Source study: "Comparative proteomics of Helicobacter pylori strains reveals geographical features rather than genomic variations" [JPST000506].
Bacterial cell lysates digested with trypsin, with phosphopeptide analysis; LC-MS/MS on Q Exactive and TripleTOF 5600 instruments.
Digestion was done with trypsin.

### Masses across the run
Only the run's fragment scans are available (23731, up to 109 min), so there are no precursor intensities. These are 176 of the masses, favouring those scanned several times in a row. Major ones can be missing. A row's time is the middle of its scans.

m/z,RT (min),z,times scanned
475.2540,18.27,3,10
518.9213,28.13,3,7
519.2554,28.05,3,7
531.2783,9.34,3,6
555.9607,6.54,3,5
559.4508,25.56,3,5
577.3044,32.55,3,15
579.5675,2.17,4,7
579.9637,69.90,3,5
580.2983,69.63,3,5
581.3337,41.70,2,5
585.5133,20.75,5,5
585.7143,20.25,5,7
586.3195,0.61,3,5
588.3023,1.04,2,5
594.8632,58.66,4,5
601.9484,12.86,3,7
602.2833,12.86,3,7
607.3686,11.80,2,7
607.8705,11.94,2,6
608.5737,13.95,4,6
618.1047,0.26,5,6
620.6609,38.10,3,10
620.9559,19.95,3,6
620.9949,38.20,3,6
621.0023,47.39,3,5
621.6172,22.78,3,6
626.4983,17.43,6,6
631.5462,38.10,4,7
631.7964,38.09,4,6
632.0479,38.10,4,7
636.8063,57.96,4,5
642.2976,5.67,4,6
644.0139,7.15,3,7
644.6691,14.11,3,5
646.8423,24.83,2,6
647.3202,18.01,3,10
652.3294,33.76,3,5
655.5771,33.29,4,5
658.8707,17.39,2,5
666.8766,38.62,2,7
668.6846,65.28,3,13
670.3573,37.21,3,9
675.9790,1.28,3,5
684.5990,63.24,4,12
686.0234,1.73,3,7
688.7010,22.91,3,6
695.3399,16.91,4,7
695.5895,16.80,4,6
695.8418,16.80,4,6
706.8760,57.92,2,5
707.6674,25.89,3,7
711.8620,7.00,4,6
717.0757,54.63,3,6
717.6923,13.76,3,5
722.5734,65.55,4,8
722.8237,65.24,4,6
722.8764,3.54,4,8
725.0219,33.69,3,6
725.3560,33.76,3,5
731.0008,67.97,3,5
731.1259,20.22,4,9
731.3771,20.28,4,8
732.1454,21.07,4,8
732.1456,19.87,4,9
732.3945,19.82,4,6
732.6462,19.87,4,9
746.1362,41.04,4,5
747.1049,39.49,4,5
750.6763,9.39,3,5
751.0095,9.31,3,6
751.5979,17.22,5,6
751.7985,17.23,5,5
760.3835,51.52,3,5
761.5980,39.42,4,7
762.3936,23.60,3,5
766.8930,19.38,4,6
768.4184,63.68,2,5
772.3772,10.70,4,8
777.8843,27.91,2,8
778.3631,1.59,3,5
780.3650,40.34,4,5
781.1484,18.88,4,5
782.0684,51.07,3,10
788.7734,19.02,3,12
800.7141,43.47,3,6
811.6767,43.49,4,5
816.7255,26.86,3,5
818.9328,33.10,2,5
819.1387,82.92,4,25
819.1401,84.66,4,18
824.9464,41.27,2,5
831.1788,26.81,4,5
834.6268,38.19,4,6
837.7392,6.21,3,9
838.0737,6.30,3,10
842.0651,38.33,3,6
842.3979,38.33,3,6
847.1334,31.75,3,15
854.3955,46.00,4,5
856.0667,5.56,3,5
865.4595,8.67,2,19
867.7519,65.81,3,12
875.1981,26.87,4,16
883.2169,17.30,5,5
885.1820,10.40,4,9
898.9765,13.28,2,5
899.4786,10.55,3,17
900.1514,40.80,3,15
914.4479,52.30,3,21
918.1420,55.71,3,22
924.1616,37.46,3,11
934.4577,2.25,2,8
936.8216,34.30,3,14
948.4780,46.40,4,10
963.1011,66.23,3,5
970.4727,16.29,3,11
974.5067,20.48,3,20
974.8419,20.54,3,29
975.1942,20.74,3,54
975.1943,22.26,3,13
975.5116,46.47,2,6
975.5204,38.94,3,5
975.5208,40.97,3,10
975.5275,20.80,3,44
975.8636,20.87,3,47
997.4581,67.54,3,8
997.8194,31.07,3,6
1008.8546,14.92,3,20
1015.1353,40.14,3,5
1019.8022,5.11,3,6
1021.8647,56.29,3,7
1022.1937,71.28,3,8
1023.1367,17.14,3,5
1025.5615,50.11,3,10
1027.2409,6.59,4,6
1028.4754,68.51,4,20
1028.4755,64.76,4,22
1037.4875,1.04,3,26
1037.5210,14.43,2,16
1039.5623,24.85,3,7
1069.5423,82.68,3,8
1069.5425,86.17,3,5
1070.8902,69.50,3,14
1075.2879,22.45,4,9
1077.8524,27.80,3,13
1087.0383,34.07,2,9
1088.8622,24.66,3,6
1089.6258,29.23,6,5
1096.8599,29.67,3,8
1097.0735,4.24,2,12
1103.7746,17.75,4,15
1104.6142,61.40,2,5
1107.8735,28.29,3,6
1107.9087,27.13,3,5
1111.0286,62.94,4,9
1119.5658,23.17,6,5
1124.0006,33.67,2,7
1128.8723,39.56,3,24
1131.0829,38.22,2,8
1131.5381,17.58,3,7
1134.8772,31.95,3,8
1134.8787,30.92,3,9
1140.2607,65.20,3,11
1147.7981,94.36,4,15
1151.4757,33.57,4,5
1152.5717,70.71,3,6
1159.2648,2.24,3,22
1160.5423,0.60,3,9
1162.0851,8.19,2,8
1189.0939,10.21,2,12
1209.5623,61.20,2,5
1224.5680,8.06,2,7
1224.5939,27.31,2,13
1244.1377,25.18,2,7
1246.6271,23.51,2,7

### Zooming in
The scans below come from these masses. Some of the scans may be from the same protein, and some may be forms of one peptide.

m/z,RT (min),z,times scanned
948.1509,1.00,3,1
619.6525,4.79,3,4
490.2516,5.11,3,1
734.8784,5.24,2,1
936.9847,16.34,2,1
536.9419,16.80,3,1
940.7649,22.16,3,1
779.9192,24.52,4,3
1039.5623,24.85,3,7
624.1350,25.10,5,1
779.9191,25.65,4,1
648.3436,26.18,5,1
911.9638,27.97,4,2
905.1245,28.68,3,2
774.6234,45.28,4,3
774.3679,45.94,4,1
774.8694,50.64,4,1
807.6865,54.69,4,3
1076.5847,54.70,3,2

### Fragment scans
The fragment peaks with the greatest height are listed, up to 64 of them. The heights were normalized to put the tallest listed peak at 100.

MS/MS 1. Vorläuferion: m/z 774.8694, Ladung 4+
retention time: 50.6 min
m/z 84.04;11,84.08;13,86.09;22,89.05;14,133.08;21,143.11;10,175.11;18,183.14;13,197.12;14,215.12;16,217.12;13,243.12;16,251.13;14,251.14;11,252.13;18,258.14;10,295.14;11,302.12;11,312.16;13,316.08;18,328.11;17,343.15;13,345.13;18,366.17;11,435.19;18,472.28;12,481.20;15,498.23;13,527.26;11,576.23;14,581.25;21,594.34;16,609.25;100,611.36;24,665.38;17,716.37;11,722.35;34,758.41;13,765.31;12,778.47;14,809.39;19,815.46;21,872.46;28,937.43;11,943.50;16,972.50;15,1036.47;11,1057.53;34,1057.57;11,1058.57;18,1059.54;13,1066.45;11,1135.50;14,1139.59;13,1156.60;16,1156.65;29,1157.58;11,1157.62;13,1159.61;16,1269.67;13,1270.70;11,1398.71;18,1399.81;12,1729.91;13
Peak identities:
- y5, 611.36
- y6, 758.41
- y7, 872.46
- y8, 943.50
- y9, 1057.57
- y10, 1156.60
- y11, 1269.67
- y12, 1398.71
- y15, 1729.91
- y17++, 972.50
- b2, 251.14
- b3, 366.17
- b4, 481.20
- b5, 609.25
- b6, 722.35
- b7, 809.39
- b8, 937.43
- b9, 1066.45
- y5-NH3, 594.34
- y10-NH3, 1139.59
- b10-H2O, 1135.50
- immonium L/I, 86.09
Suggested sequence: HIDN[Deamidated]QISQESVDSMIEIVNANFSLVHR (highly likely, 90%)

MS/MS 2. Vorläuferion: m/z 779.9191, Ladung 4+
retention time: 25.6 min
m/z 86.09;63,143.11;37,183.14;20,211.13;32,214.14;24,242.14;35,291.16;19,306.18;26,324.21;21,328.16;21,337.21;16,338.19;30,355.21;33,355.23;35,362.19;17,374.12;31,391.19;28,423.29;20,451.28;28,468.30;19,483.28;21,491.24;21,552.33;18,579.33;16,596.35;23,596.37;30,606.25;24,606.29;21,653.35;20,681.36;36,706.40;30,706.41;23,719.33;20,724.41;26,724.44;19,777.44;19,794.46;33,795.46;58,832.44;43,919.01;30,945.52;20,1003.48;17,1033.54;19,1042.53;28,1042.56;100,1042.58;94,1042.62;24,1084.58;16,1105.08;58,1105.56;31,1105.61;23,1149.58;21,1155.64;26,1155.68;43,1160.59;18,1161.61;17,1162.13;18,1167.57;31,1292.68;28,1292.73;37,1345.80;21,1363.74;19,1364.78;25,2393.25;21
Peak identities:
- y5, 491.24
- y8, 832.44
- y9, 945.52
- y10, 1042.58
- y11, 1155.68
- y12, 1292.73
- y13, 1363.74
- y21++, 1105.08
- y22++, 1161.61
- y23, 2393.25
- b3, 355.23
- b5, 596.37
- b6, 724.44
- b7, 795.46
- b6-H2O, 706.41
- PIVYAH internal, 681.36
- immonium L/I, 86.09
Suggested sequence: QILIQQALGSNDPIVYAHLPIILDEASGK (highly likely, 90%)

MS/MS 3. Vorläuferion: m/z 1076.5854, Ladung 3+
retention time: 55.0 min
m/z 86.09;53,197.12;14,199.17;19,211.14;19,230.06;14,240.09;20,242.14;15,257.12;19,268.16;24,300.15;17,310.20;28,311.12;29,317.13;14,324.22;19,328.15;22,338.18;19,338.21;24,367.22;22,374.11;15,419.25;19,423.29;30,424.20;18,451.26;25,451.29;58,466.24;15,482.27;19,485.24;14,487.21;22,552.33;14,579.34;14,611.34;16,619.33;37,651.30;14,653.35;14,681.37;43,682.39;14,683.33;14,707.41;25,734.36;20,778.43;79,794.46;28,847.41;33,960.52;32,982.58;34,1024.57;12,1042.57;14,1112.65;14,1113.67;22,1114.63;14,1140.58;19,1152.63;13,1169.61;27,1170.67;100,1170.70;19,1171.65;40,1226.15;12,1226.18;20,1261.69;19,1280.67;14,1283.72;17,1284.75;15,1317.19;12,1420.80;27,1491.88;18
Peak identities:
- y6, 619.33
- y7, 734.36
- y9, 960.52
- y11, 1170.67
- y13, 1420.80
- y14, 1491.88
- y18++, 982.58
- b3, 338.21
- b4, 451.29
- b5, 579.34
- b6, 707.41
- b7, 778.43
- y11-H2O, 1152.63
- PIILDE internal, 681.37
Suggested sequence: [Gln->pyro-Glu]-QILIQQALGSNDPIVYAHLPIILDEASGKK (highly likely, 90%)

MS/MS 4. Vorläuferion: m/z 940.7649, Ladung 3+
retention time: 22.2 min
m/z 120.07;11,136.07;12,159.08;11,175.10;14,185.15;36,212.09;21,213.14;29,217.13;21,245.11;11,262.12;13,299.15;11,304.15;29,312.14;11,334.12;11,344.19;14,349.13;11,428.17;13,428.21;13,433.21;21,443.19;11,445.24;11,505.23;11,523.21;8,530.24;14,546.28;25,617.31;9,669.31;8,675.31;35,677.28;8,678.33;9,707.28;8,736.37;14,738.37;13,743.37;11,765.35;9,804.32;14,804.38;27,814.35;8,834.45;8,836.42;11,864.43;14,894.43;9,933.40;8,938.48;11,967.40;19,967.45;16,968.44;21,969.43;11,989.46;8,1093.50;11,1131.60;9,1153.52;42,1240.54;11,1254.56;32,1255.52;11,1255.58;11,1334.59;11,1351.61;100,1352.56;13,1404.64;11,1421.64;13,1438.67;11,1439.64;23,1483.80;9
Peak identities:
- y3, 433.21
- y4, 546.28
- y6, 804.38
- y7, 967.45
- y8, 1153.52
- y9, 1254.56
- y10, 1351.61
- y11, 1438.67
- b7, 836.42
- y10-NH3, 1334.59
- y11-NH3, 1421.64
- y15-H2O++, 933.40
Suggested sequence: LVMLESYTPNFSSPTWYEELEER (highly likely, 90%)

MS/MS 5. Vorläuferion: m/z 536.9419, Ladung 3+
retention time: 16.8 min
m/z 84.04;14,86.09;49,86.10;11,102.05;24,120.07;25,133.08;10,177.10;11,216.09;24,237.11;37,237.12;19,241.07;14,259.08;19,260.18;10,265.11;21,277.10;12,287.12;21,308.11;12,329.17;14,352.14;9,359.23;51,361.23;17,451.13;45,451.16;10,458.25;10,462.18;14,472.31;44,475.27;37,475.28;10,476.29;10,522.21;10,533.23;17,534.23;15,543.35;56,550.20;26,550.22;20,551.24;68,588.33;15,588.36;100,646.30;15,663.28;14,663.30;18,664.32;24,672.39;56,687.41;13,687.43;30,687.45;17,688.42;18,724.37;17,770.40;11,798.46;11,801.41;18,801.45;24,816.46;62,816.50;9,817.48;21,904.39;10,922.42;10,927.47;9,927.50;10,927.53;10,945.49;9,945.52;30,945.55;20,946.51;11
Peak identities:
- y4, 475.28
- y5, 588.36
- y6, 687.43
- y8, 945.52
- b3, 352.14
- b5, 551.24
- b6, 664.32
- y7-H2O, 798.46
- y8-H2O, 927.50
- b5-H2O, 533.23
- b8-H2O, 904.39
- a2, 237.12
Suggested sequence: TYSQALEEVLNTLK (highly likely, 90%)

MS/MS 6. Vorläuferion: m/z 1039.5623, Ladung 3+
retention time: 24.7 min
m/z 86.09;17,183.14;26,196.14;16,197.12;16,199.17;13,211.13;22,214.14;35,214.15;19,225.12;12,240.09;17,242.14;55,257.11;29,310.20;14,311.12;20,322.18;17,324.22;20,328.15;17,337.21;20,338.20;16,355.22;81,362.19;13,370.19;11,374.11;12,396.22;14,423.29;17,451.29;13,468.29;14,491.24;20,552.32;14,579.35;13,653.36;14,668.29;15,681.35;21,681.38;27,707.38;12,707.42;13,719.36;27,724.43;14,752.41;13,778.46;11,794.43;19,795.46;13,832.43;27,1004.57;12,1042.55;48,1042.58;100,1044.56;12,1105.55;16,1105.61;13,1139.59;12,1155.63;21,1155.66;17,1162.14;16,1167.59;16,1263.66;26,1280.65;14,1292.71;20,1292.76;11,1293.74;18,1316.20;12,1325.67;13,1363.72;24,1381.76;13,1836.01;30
The same neutral mass as scan 2, at another charge. Recurring here: scan 2's b6, b7, y5, y8, y10, y11, y12 and y13.
Peak identities:
- y5, 491.24
- y7, 719.36
- y8, 832.43
- y10, 1042.58
- y11, 1155.66
- y12, 1292.71
- y13, 1363.72
- y17, 1836.01
- y26++, 1381.76
- b6, 724.43
- b7, 795.46
- y25-H2O++, 1316.20
- b2-NH3, 225.12
- b3-NH3, 338.20
- b4-NH3, 451.29
- b5-NH3, 579.35
- b6-NH3, 707.42
- b7-NH3, 778.46
- b12-H2O, 1263.66
- a2, 214.15
- PIILDE internal, 681.38
Suggested sequence: QILIQQALGSNDPIVYAHLPIILDEASGK (highly likely, 90%)

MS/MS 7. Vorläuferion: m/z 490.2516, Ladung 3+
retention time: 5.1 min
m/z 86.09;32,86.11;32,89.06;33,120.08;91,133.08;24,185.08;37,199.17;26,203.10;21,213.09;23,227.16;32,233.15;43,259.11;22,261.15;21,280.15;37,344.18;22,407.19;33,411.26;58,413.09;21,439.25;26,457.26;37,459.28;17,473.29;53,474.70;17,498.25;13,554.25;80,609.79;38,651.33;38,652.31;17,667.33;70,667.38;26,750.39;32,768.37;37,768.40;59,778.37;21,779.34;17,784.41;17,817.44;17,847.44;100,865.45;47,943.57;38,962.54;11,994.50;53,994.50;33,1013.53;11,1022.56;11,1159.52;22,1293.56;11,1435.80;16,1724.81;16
Peak identities:
- y3, 407.19
- y6, 768.40
- y7, 865.45
- b3, 344.18
- b4, 457.26
- y6-H2O, 750.39
- y7-H2O, 847.44
- y8-H2O, 994.50
- y8-NH3++, 498.25
- b2-H2O, 213.09
- b4-H2O, 439.25
- b7-H2O, 784.41
- a2, 203.10
Suggested sequence: ETLIFPTLFMEK (about even, 45%); or ETLIFPTIFMEK (about even, 45%)
The sequence fits with Ile and with Leu.

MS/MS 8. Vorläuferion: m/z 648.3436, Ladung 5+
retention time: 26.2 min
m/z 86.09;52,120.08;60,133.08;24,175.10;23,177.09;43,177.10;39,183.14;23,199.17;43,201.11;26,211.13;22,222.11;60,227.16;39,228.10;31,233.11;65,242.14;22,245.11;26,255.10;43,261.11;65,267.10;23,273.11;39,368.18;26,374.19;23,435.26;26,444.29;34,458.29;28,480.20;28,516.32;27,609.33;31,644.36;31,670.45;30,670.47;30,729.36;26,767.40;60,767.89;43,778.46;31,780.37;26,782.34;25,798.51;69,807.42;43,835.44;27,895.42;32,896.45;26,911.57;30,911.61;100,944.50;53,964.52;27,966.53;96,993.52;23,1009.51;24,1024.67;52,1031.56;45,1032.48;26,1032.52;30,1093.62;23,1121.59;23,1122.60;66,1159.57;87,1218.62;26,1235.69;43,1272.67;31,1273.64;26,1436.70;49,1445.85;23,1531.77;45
Peak identities:
- y4, 516.32
- y5, 644.36
- y7, 944.50
- y9, 1159.57
- y10, 1272.67
- b11, 1121.59
- y16-NH3++, 993.52
- b12-NH3++, 609.33
- b11 13C, 1122.60
Suggested sequence: ILLTGNSHGVELPLIFPYIQSHYQEVLR selected as M+1 (less likely, 25%); or ILLTGNSHGVELPLIFPYIQ[Deamidated]SHYQEVLR (less likely, 5%); or another sequence or form (more likely than not, 70%)

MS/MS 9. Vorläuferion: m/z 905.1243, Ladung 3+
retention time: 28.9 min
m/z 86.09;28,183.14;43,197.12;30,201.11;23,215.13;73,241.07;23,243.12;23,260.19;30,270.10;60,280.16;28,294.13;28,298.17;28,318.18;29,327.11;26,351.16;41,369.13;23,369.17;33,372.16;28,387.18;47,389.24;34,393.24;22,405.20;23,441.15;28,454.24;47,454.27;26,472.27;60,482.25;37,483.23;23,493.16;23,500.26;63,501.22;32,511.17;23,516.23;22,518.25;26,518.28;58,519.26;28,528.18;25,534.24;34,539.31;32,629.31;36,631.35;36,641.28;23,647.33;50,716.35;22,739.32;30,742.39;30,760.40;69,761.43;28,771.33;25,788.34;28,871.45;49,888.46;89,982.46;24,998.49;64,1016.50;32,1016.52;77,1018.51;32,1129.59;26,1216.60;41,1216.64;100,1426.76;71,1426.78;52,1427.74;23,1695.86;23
Peak identities:
- y2, 260.19
- y3, 389.24
- y4, 518.28
- y5, 631.35
- y6, 760.40
- y7, 888.46
- y8, 1016.52
- y9, 1129.59
- y10, 1216.64
- y12, 1426.78
- y15, 1695.86
- b4, 387.18
- b6, 647.33
- b10, 1018.51
- y6-H2O, 742.39
- y7-NH3, 871.45
- y8-H2O, 998.49
- y8-NH3++, 500.26
- b4-H2O, 369.17
- b5-H2O, 482.25
- b6-H2O, 629.31
- PLS internal, 298.17
- GIF internal, 318.18
- PLSLQ internal, 539.31
Suggested sequence: EISGIFLSNGPGDPLSLQQEIEEIK (highly likely, 90%)

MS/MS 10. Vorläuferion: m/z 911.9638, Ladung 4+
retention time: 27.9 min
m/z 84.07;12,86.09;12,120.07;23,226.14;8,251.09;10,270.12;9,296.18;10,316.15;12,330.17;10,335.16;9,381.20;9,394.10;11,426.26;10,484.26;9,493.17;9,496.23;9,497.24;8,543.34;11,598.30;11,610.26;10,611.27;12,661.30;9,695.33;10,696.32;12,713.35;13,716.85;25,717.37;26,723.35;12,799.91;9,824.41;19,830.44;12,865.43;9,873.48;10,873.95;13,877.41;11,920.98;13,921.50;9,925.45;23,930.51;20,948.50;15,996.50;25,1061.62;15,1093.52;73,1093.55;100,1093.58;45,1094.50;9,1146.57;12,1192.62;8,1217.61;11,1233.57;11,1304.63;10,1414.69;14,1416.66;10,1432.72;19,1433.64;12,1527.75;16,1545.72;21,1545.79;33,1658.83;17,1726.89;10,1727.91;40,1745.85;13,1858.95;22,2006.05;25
Peak identities:
- y7, 824.41
- y8, 925.45
- y9, 996.50
- y10, 1093.55
- y11, 1192.62
- b8, 930.51
- b10, 1146.57
- b13, 1432.72
- b13++, 716.85
- b14, 1545.79
- b18, 2006.05
- b13-H2O, 1414.69
- b14-H2O, 1527.75
- b16-H2O, 1727.91
- b17-H2O++, 920.98
- b17-NH3++, 921.50
Suggested sequence: KPSINKFDTDSQAIISLFVSSSSVPATTLNDYAK (highly likely, 90%)

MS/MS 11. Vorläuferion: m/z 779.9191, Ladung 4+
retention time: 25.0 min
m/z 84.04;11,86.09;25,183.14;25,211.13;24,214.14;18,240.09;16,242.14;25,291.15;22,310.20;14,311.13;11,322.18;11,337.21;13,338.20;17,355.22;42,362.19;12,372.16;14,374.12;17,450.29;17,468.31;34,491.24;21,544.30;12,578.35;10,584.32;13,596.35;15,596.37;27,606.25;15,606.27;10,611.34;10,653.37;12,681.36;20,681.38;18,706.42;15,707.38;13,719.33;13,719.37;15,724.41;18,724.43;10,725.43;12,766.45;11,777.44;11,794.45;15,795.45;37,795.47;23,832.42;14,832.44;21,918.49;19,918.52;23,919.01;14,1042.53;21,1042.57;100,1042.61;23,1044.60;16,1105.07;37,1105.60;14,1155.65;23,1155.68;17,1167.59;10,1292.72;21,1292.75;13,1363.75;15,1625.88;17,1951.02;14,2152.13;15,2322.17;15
Same precursor as scan 2. Recurring here: scan 2's b6, b7, y5, y8, y10, y12, y13 and y21++.
Peak identities:
- y5, 491.24
- y6, 606.27
- y7, 719.37
- y8, 832.44
- y10, 1042.57
- y11, 1155.65
- y12, 1292.72
- y13, 1363.75
- y15, 1625.88
- y17++, 918.52
- y18, 1951.02
- y20, 2152.13
- y21++, 1105.07
- b4, 468.31
- b5, 596.37
- b6, 724.43
- b7, 795.47
- b6-H2O, 706.42
- PIILDE internal, 681.38
Suggested sequence: QILIQQALGSNDPIVYAHLPIILDEASGK (almost certain, 99%)

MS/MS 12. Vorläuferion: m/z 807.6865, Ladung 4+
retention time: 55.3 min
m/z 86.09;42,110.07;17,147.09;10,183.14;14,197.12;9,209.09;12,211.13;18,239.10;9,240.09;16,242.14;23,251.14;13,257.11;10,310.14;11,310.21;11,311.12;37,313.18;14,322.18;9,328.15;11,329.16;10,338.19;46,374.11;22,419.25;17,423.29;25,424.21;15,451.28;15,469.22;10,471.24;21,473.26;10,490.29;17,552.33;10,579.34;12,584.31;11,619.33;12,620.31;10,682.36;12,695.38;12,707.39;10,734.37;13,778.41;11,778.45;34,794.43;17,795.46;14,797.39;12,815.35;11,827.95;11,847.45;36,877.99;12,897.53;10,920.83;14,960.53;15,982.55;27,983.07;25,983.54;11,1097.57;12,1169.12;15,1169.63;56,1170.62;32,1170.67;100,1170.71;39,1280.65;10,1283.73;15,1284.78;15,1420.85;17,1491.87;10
The same neutral mass as scan 3, in a different charge state and at about the same time. The peaks in common include scan 3's b7, y6, y7, y9, y11 and y14.
Peak identities:
- y6, 619.33
- y7, 734.37
- y8, 847.45
- y9, 960.53
- y11, 1170.67
- y14, 1491.87
- y15++, 827.95
- y18++, 982.55
- y22++, 1169.12
- b7, 778.45
- a3, 310.21
- ILDE internal, 471.24
Suggested sequence: [Gln->pyro-Glu]-QILIQQALGSNDPIVYAHLPIILDEASGKK (highly likely, 90%)

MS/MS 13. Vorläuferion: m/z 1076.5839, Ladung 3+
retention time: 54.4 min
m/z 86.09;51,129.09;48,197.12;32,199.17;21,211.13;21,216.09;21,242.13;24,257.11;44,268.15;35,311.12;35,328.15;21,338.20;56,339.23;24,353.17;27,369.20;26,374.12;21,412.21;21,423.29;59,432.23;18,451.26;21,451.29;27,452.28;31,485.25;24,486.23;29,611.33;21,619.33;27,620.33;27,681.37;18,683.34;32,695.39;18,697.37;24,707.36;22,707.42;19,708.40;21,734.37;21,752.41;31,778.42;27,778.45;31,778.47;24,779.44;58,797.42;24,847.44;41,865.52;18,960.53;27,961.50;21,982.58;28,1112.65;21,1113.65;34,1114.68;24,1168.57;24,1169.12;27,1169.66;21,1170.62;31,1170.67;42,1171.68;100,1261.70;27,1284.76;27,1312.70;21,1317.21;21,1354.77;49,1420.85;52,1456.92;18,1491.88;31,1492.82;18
Same precursor as scan 3. Shared peaks include scan 3's b4, b6, b7, y7, y9, y11, y14 and y18++.
Peak identities:
- y7, 734.37
- y8, 847.44
- y9, 960.53
- y11, 1170.67
- y14, 1491.88
- y18++, 982.58
- y22++, 1169.12
- b4, 451.29
- b6, 707.42
- b7, 778.45
Suggested sequence: [Gln->pyro-Glu]-QILIQQALGSNDPIVYAHLPIILDEASGKK (highly likely, 90%)

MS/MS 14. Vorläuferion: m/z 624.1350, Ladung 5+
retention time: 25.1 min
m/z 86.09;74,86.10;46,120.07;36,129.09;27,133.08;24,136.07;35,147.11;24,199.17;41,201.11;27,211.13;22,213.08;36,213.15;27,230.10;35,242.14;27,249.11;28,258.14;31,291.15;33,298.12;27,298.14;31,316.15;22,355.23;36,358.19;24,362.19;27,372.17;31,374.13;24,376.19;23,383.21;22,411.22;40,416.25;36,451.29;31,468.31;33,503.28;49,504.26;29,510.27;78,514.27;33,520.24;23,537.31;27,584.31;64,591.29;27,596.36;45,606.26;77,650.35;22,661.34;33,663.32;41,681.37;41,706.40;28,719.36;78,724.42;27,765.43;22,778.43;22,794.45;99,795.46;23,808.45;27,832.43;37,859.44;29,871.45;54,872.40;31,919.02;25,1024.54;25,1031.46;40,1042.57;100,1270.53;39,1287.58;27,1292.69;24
The same neutral mass as scan 2, in a different charge state. The peaks in common include scan 2's b3, b6, b7, y8 and y10.
Peak identities:
- y6, 606.26
- y8, 832.43
- y10, 1042.57
- b3, 355.23
- b4, 468.31
- b6, 724.42
- b7, 795.46
- y10-H2O, 1024.54
- b4-NH3, 451.29
- b7-NH3, 778.43
- PIILDE internal, 681.37
- immonium L/I, 86.10
Suggested sequence: QILIQQALGSNDPIVYAHLPIILDEASGK (highly likely, 90%)

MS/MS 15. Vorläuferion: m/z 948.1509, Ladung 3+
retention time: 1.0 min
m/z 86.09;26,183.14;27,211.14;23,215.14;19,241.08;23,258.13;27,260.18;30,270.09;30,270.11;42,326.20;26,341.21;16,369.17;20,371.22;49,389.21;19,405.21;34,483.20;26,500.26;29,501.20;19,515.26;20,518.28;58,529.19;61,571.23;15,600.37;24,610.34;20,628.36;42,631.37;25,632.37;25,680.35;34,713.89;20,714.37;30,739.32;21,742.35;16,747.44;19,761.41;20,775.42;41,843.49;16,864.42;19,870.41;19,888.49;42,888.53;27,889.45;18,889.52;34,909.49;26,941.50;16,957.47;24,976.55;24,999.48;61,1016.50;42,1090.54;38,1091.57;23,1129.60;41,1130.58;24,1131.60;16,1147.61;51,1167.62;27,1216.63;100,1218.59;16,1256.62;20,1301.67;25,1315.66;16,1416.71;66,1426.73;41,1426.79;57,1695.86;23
Compared with scan 9, this peptide measures about 129.08 Da heavier. Shared peaks include that scan's y4, y9, y10, y12 and y15. Shifted by that mass: scan 9's b10 to 1147.61 (b11 here).
Peak identities:
- y4, 518.28
- y5, 631.37
- y9, 1129.60
- y10, 1216.63
- y12, 1426.79
- y12++, 713.89
- y15, 1695.86
- b6, 628.36
- b8, 888.53
- b11, 1147.61
- b13, 1301.67
- b14, 1416.71
- y8-NH3, 999.48
- y8-NH3++, 500.26
- b11-NH3, 1130.58
Suggested sequence: KEISGIFLSN[Deamidated]GPGDPLSLQQEIEEIK (about even, 60%); or another sequence or form (about even, 40%)

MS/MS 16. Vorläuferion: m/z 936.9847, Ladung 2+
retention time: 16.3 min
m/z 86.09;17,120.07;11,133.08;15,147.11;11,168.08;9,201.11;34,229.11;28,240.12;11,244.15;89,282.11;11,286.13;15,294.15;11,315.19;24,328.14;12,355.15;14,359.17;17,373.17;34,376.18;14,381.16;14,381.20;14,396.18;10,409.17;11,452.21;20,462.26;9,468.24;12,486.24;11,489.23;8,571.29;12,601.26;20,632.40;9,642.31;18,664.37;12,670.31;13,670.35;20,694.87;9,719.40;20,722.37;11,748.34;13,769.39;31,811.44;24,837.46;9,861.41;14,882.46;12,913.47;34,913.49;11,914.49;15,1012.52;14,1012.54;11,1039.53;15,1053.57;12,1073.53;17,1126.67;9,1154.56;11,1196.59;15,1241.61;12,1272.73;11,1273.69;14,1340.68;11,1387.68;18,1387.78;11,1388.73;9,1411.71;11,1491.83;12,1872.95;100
Peak identities:
- y7, 719.40
- y8, 913.49
- y9, 1012.54
- y11, 1272.73
- b4, 373.17
- b7, 748.34
- b10, 1154.56
- b11, 1241.61
- b12, 1340.68
- b13, 1411.71
- b5-H2O, 468.24
Suggested sequence: DLGSLDFIVH[Carbamidomethyl]SVAFAPK (about even, 40%); or another sequence or form (about even, 60%)

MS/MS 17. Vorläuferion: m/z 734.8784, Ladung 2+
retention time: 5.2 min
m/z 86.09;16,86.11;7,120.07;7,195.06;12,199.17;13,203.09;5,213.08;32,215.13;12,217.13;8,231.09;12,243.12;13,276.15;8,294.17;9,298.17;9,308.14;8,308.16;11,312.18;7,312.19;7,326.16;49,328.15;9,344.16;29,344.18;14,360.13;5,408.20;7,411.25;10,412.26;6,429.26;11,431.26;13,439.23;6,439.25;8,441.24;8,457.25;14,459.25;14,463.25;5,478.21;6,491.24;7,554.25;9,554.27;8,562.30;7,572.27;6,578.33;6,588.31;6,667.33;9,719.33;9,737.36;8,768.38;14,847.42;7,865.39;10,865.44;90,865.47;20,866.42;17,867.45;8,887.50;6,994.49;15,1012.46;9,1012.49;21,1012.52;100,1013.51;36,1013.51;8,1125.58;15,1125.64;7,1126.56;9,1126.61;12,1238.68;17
Peak identities:
- y4, 554.27
- y7, 865.44
- y8, 1012.52
- y9, 1125.58
- y10, 1238.68
- b3, 344.18
- y8-H2O, 994.49
- b4-H2O, 439.25
- PTL internal, 312.19
Suggested sequence: ETLIFPTLFMEK (about even, 45%); or ETLIFPTIFMEK (about even, 45%)
The sequence fits with Ile and with Leu.

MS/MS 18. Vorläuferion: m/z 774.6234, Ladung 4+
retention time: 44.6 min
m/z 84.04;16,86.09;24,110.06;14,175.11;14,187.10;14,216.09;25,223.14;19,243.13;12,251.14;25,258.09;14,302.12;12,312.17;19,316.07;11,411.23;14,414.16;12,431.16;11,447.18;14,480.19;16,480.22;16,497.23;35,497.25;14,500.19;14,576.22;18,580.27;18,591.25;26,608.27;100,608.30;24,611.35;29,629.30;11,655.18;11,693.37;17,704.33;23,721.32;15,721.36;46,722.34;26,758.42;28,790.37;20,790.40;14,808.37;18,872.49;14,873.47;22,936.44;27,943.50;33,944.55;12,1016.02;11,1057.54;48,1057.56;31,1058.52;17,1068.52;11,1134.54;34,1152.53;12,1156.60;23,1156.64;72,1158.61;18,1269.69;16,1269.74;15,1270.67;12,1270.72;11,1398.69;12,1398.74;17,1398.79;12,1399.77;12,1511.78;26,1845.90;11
Against scan 1, this peptide measures about 0.98 Da lighter. Shared peaks include scan 1's y5, y6, y8 and y11. Moved by the same mass: that scan's b4 to 480.22, b5 to 608.27, b6 to 721.36, b8 to 936.44.
Peak identities:
- y5, 611.35
- y6, 758.42
- y7, 872.49
- y8, 943.50
- y9, 1057.54
- y10, 1156.64
- y11, 1269.69
- y12, 1398.74
- y18++, 1016.02
- b4, 480.22
- b5, 608.27
- b6, 721.36
- b7, 808.37
- b8, 936.44
- b10, 1152.53
- b5-NH3, 591.25
- b6-NH3, 704.33
- b7-H2O, 790.37
- b10-H2O, 1134.54
- immonium E-H2O, 84.04
Suggested sequence: HIDNQISQESVDSMIEIVNANFSLVHR (almost certain, 99%)

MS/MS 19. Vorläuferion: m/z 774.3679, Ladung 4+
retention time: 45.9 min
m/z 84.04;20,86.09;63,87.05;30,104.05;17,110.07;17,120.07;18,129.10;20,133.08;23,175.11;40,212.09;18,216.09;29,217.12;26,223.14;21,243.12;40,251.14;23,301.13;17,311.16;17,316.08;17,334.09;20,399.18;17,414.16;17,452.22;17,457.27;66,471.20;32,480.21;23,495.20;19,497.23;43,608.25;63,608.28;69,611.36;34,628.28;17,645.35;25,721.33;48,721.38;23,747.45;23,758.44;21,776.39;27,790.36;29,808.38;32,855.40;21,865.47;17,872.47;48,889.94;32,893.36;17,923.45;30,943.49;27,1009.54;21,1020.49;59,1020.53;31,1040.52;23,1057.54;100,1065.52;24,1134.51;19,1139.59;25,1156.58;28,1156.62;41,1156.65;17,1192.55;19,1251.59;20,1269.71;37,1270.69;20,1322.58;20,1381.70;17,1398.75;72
Peak identities: no ion series assigned
Suggested sequence: no reliable match

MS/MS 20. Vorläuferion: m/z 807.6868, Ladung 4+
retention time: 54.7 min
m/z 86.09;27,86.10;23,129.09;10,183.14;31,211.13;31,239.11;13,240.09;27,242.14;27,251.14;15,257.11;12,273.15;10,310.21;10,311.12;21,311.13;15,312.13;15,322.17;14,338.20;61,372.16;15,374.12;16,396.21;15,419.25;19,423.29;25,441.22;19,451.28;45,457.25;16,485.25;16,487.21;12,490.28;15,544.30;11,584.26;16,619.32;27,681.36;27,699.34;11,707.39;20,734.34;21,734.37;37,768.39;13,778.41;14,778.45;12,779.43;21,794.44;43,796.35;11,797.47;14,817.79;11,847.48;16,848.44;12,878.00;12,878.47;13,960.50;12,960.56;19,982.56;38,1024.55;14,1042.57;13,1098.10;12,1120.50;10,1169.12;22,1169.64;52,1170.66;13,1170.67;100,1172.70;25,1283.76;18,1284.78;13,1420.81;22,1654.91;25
The same precursor as scan 12. Shared peaks include scan 12's b7, y7, y11, y18++ and y22++.
Peak identities:
- y4, 419.25
- y7, 734.37
- y11, 1170.67
- y12, 1283.76
- y13, 1420.81
- y15, 1654.91
- y18++, 982.56
- y22++, 1169.12
- b7, 778.45
- a3, 310.21
- immonium L/I, 86.10
Suggested sequence: [Gln->pyro-Glu]-QILIQQALGSNDPIVYAHLPIILDEASGKK (highly likely, 90%)

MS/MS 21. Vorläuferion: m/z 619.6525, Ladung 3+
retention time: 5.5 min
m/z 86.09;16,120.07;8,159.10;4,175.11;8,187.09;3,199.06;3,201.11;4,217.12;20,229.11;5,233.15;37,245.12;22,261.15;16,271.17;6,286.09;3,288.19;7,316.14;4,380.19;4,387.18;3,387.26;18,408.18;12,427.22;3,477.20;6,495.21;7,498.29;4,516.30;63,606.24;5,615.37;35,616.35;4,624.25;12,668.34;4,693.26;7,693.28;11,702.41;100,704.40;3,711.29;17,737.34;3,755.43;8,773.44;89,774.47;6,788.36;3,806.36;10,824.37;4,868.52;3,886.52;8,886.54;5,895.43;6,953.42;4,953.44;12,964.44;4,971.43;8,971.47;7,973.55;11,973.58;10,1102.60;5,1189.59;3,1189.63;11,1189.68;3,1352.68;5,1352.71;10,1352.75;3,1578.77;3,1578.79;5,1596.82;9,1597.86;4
Peak identities:
- y4, 516.30
- y5, 615.37
- y6, 702.41
- y7, 773.44
- y8, 886.54
- y9, 973.58
- y10, 1102.60
- y11, 1189.63
- y12, 1352.71
- y14, 1596.82
- b5, 668.34
- b8, 971.47
- y7-H2O, 755.43
- y8-H2O, 868.52
- y14-H2O, 1578.79
- b8-H2O, 953.44
- PFYSES internal, 711.29
Suggested sequence: IFPFYSESLASVEVLR (almost certain, 99%)

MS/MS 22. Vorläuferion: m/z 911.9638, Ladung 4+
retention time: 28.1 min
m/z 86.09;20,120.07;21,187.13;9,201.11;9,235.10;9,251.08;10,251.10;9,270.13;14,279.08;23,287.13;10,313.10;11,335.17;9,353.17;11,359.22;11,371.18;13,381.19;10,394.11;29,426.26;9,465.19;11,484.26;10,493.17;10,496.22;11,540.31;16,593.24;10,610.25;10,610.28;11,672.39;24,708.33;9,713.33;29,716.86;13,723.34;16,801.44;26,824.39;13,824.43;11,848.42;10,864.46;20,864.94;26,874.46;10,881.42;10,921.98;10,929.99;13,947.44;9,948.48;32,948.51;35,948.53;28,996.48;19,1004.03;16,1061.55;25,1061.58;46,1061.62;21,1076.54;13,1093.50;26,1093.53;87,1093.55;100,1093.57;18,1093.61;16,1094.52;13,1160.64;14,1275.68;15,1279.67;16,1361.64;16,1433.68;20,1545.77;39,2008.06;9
Same precursor as scan 10 and at about the same time. Recurring here: scan 10's b13++, b14, y7 and y10.
Peak identities:
- y5, 610.28
- y7, 824.43
- y10, 1093.55
- y12, 1279.67
- b5, 540.31
- b13++, 716.86
- b14, 1545.77
- b17++, 929.99
- y6-H2O++, 353.17
- y10-NH3, 1076.54
- b13-NH3++, 708.33
- b16-H2O++, 864.46
- b16-NH3++, 864.94
Suggested sequence: KPSINKFDTDSQAIISLFVSSSSVPATTLNDYAK (about even, 60%); or another sequence or form (about even, 40%)

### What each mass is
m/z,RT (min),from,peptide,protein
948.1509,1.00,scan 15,KEISGIFLSN[Deamidated]GPGDPLSLQQEIEEIK (uncertain),"carA, if the peptide is right"
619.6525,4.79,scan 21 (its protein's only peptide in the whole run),IFPFYSESLASVEVLR,rplS (rests on one peptide)
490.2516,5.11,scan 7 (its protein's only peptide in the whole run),ETLIFPTLFMEK (I or L uncertain),N-acetyltransferase 8-like protein (A0A7G1HP29) (rests on one peptide)
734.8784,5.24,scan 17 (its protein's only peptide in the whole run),ETLIFPTLFMEK (I or L uncertain),N-acetyltransferase 8-like protein (A0A7G1HP29) (rests on one peptide)
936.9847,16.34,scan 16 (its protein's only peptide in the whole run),DLGSLDFIVH[Carbamidomethyl]SVAFAPK (only a guess),"fabI, if the peptide is right (rests on one peptide)"
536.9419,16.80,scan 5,TYSQALEEVLNTLK,M3 family oligoendopeptidase (A0A7K1NZH6)
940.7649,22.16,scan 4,LVMLESYTPNFSSPTWYEELEER,1-acyl-sn-glycerol-3-phosphate acyltransferase (A0A6F8EHJ9)
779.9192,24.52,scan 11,QILIQQALGSNDPIVYAHLPIILDEASGK,a variant or close relative of gltX1
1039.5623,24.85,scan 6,QILIQQALGSNDPIVYAHLPIILDEASGK,a variant or close relative of gltX1
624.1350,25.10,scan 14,QILIQQALGSNDPIVYAHLPIILDEASGK,a variant or close relative of gltX1
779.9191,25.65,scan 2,QILIQQALGSNDPIVYAHLPIILDEASGK,a variant or close relative of gltX1
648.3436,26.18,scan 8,ILLTGNSHGVELPLIFPYIQSHYQEVLR selected as M+1 (only a guess),"gltX1, if the peptide is right"
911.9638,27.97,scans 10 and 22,KPSINKFDTDSQAIISLFVSSSSVPATTLNDYAK,Acriflavin resistance protein (A0AAX0RJK8)
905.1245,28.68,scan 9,EISGIFLSNGPGDPLSLQQEIEEIK,carA
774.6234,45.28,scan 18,HIDNQISQESVDSMIEIVNANFSLVHR,M3 family oligoendopeptidase (A0A7K1NZH6)
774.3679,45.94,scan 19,unlabelled,-
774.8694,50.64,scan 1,HIDN[Deamidated]QISQESVDSMIEIVNANFSLVHR,M3 family oligoendopeptidase (A0A7K1NZH6)
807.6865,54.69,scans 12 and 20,[Gln->pyro-Glu]-QILIQQALGSNDPIVYAHLPIILDEASGKK,a variant or close relative of gltX1
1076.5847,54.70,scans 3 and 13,[Gln->pyro-Glu]-QILIQQALGSNDPIVYAHLPIILDEASGKK,a variant or close relative of gltX1

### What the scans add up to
- Scans 1, 5 and 18: 2 peptides of M3 family oligoendopeptidase (F7218_01730, A0A7K1NZH6). These scans cover residues 239-265 and 295-308 of its 578 residues.
- Scans 2, 3, 6, 11, 12, 13, 14 and 20: 2 peptides of Glutamate--tRNA ligase (gltX1, A0AAD1DEE9) or of its close relatives. Scan 8 may belong here too.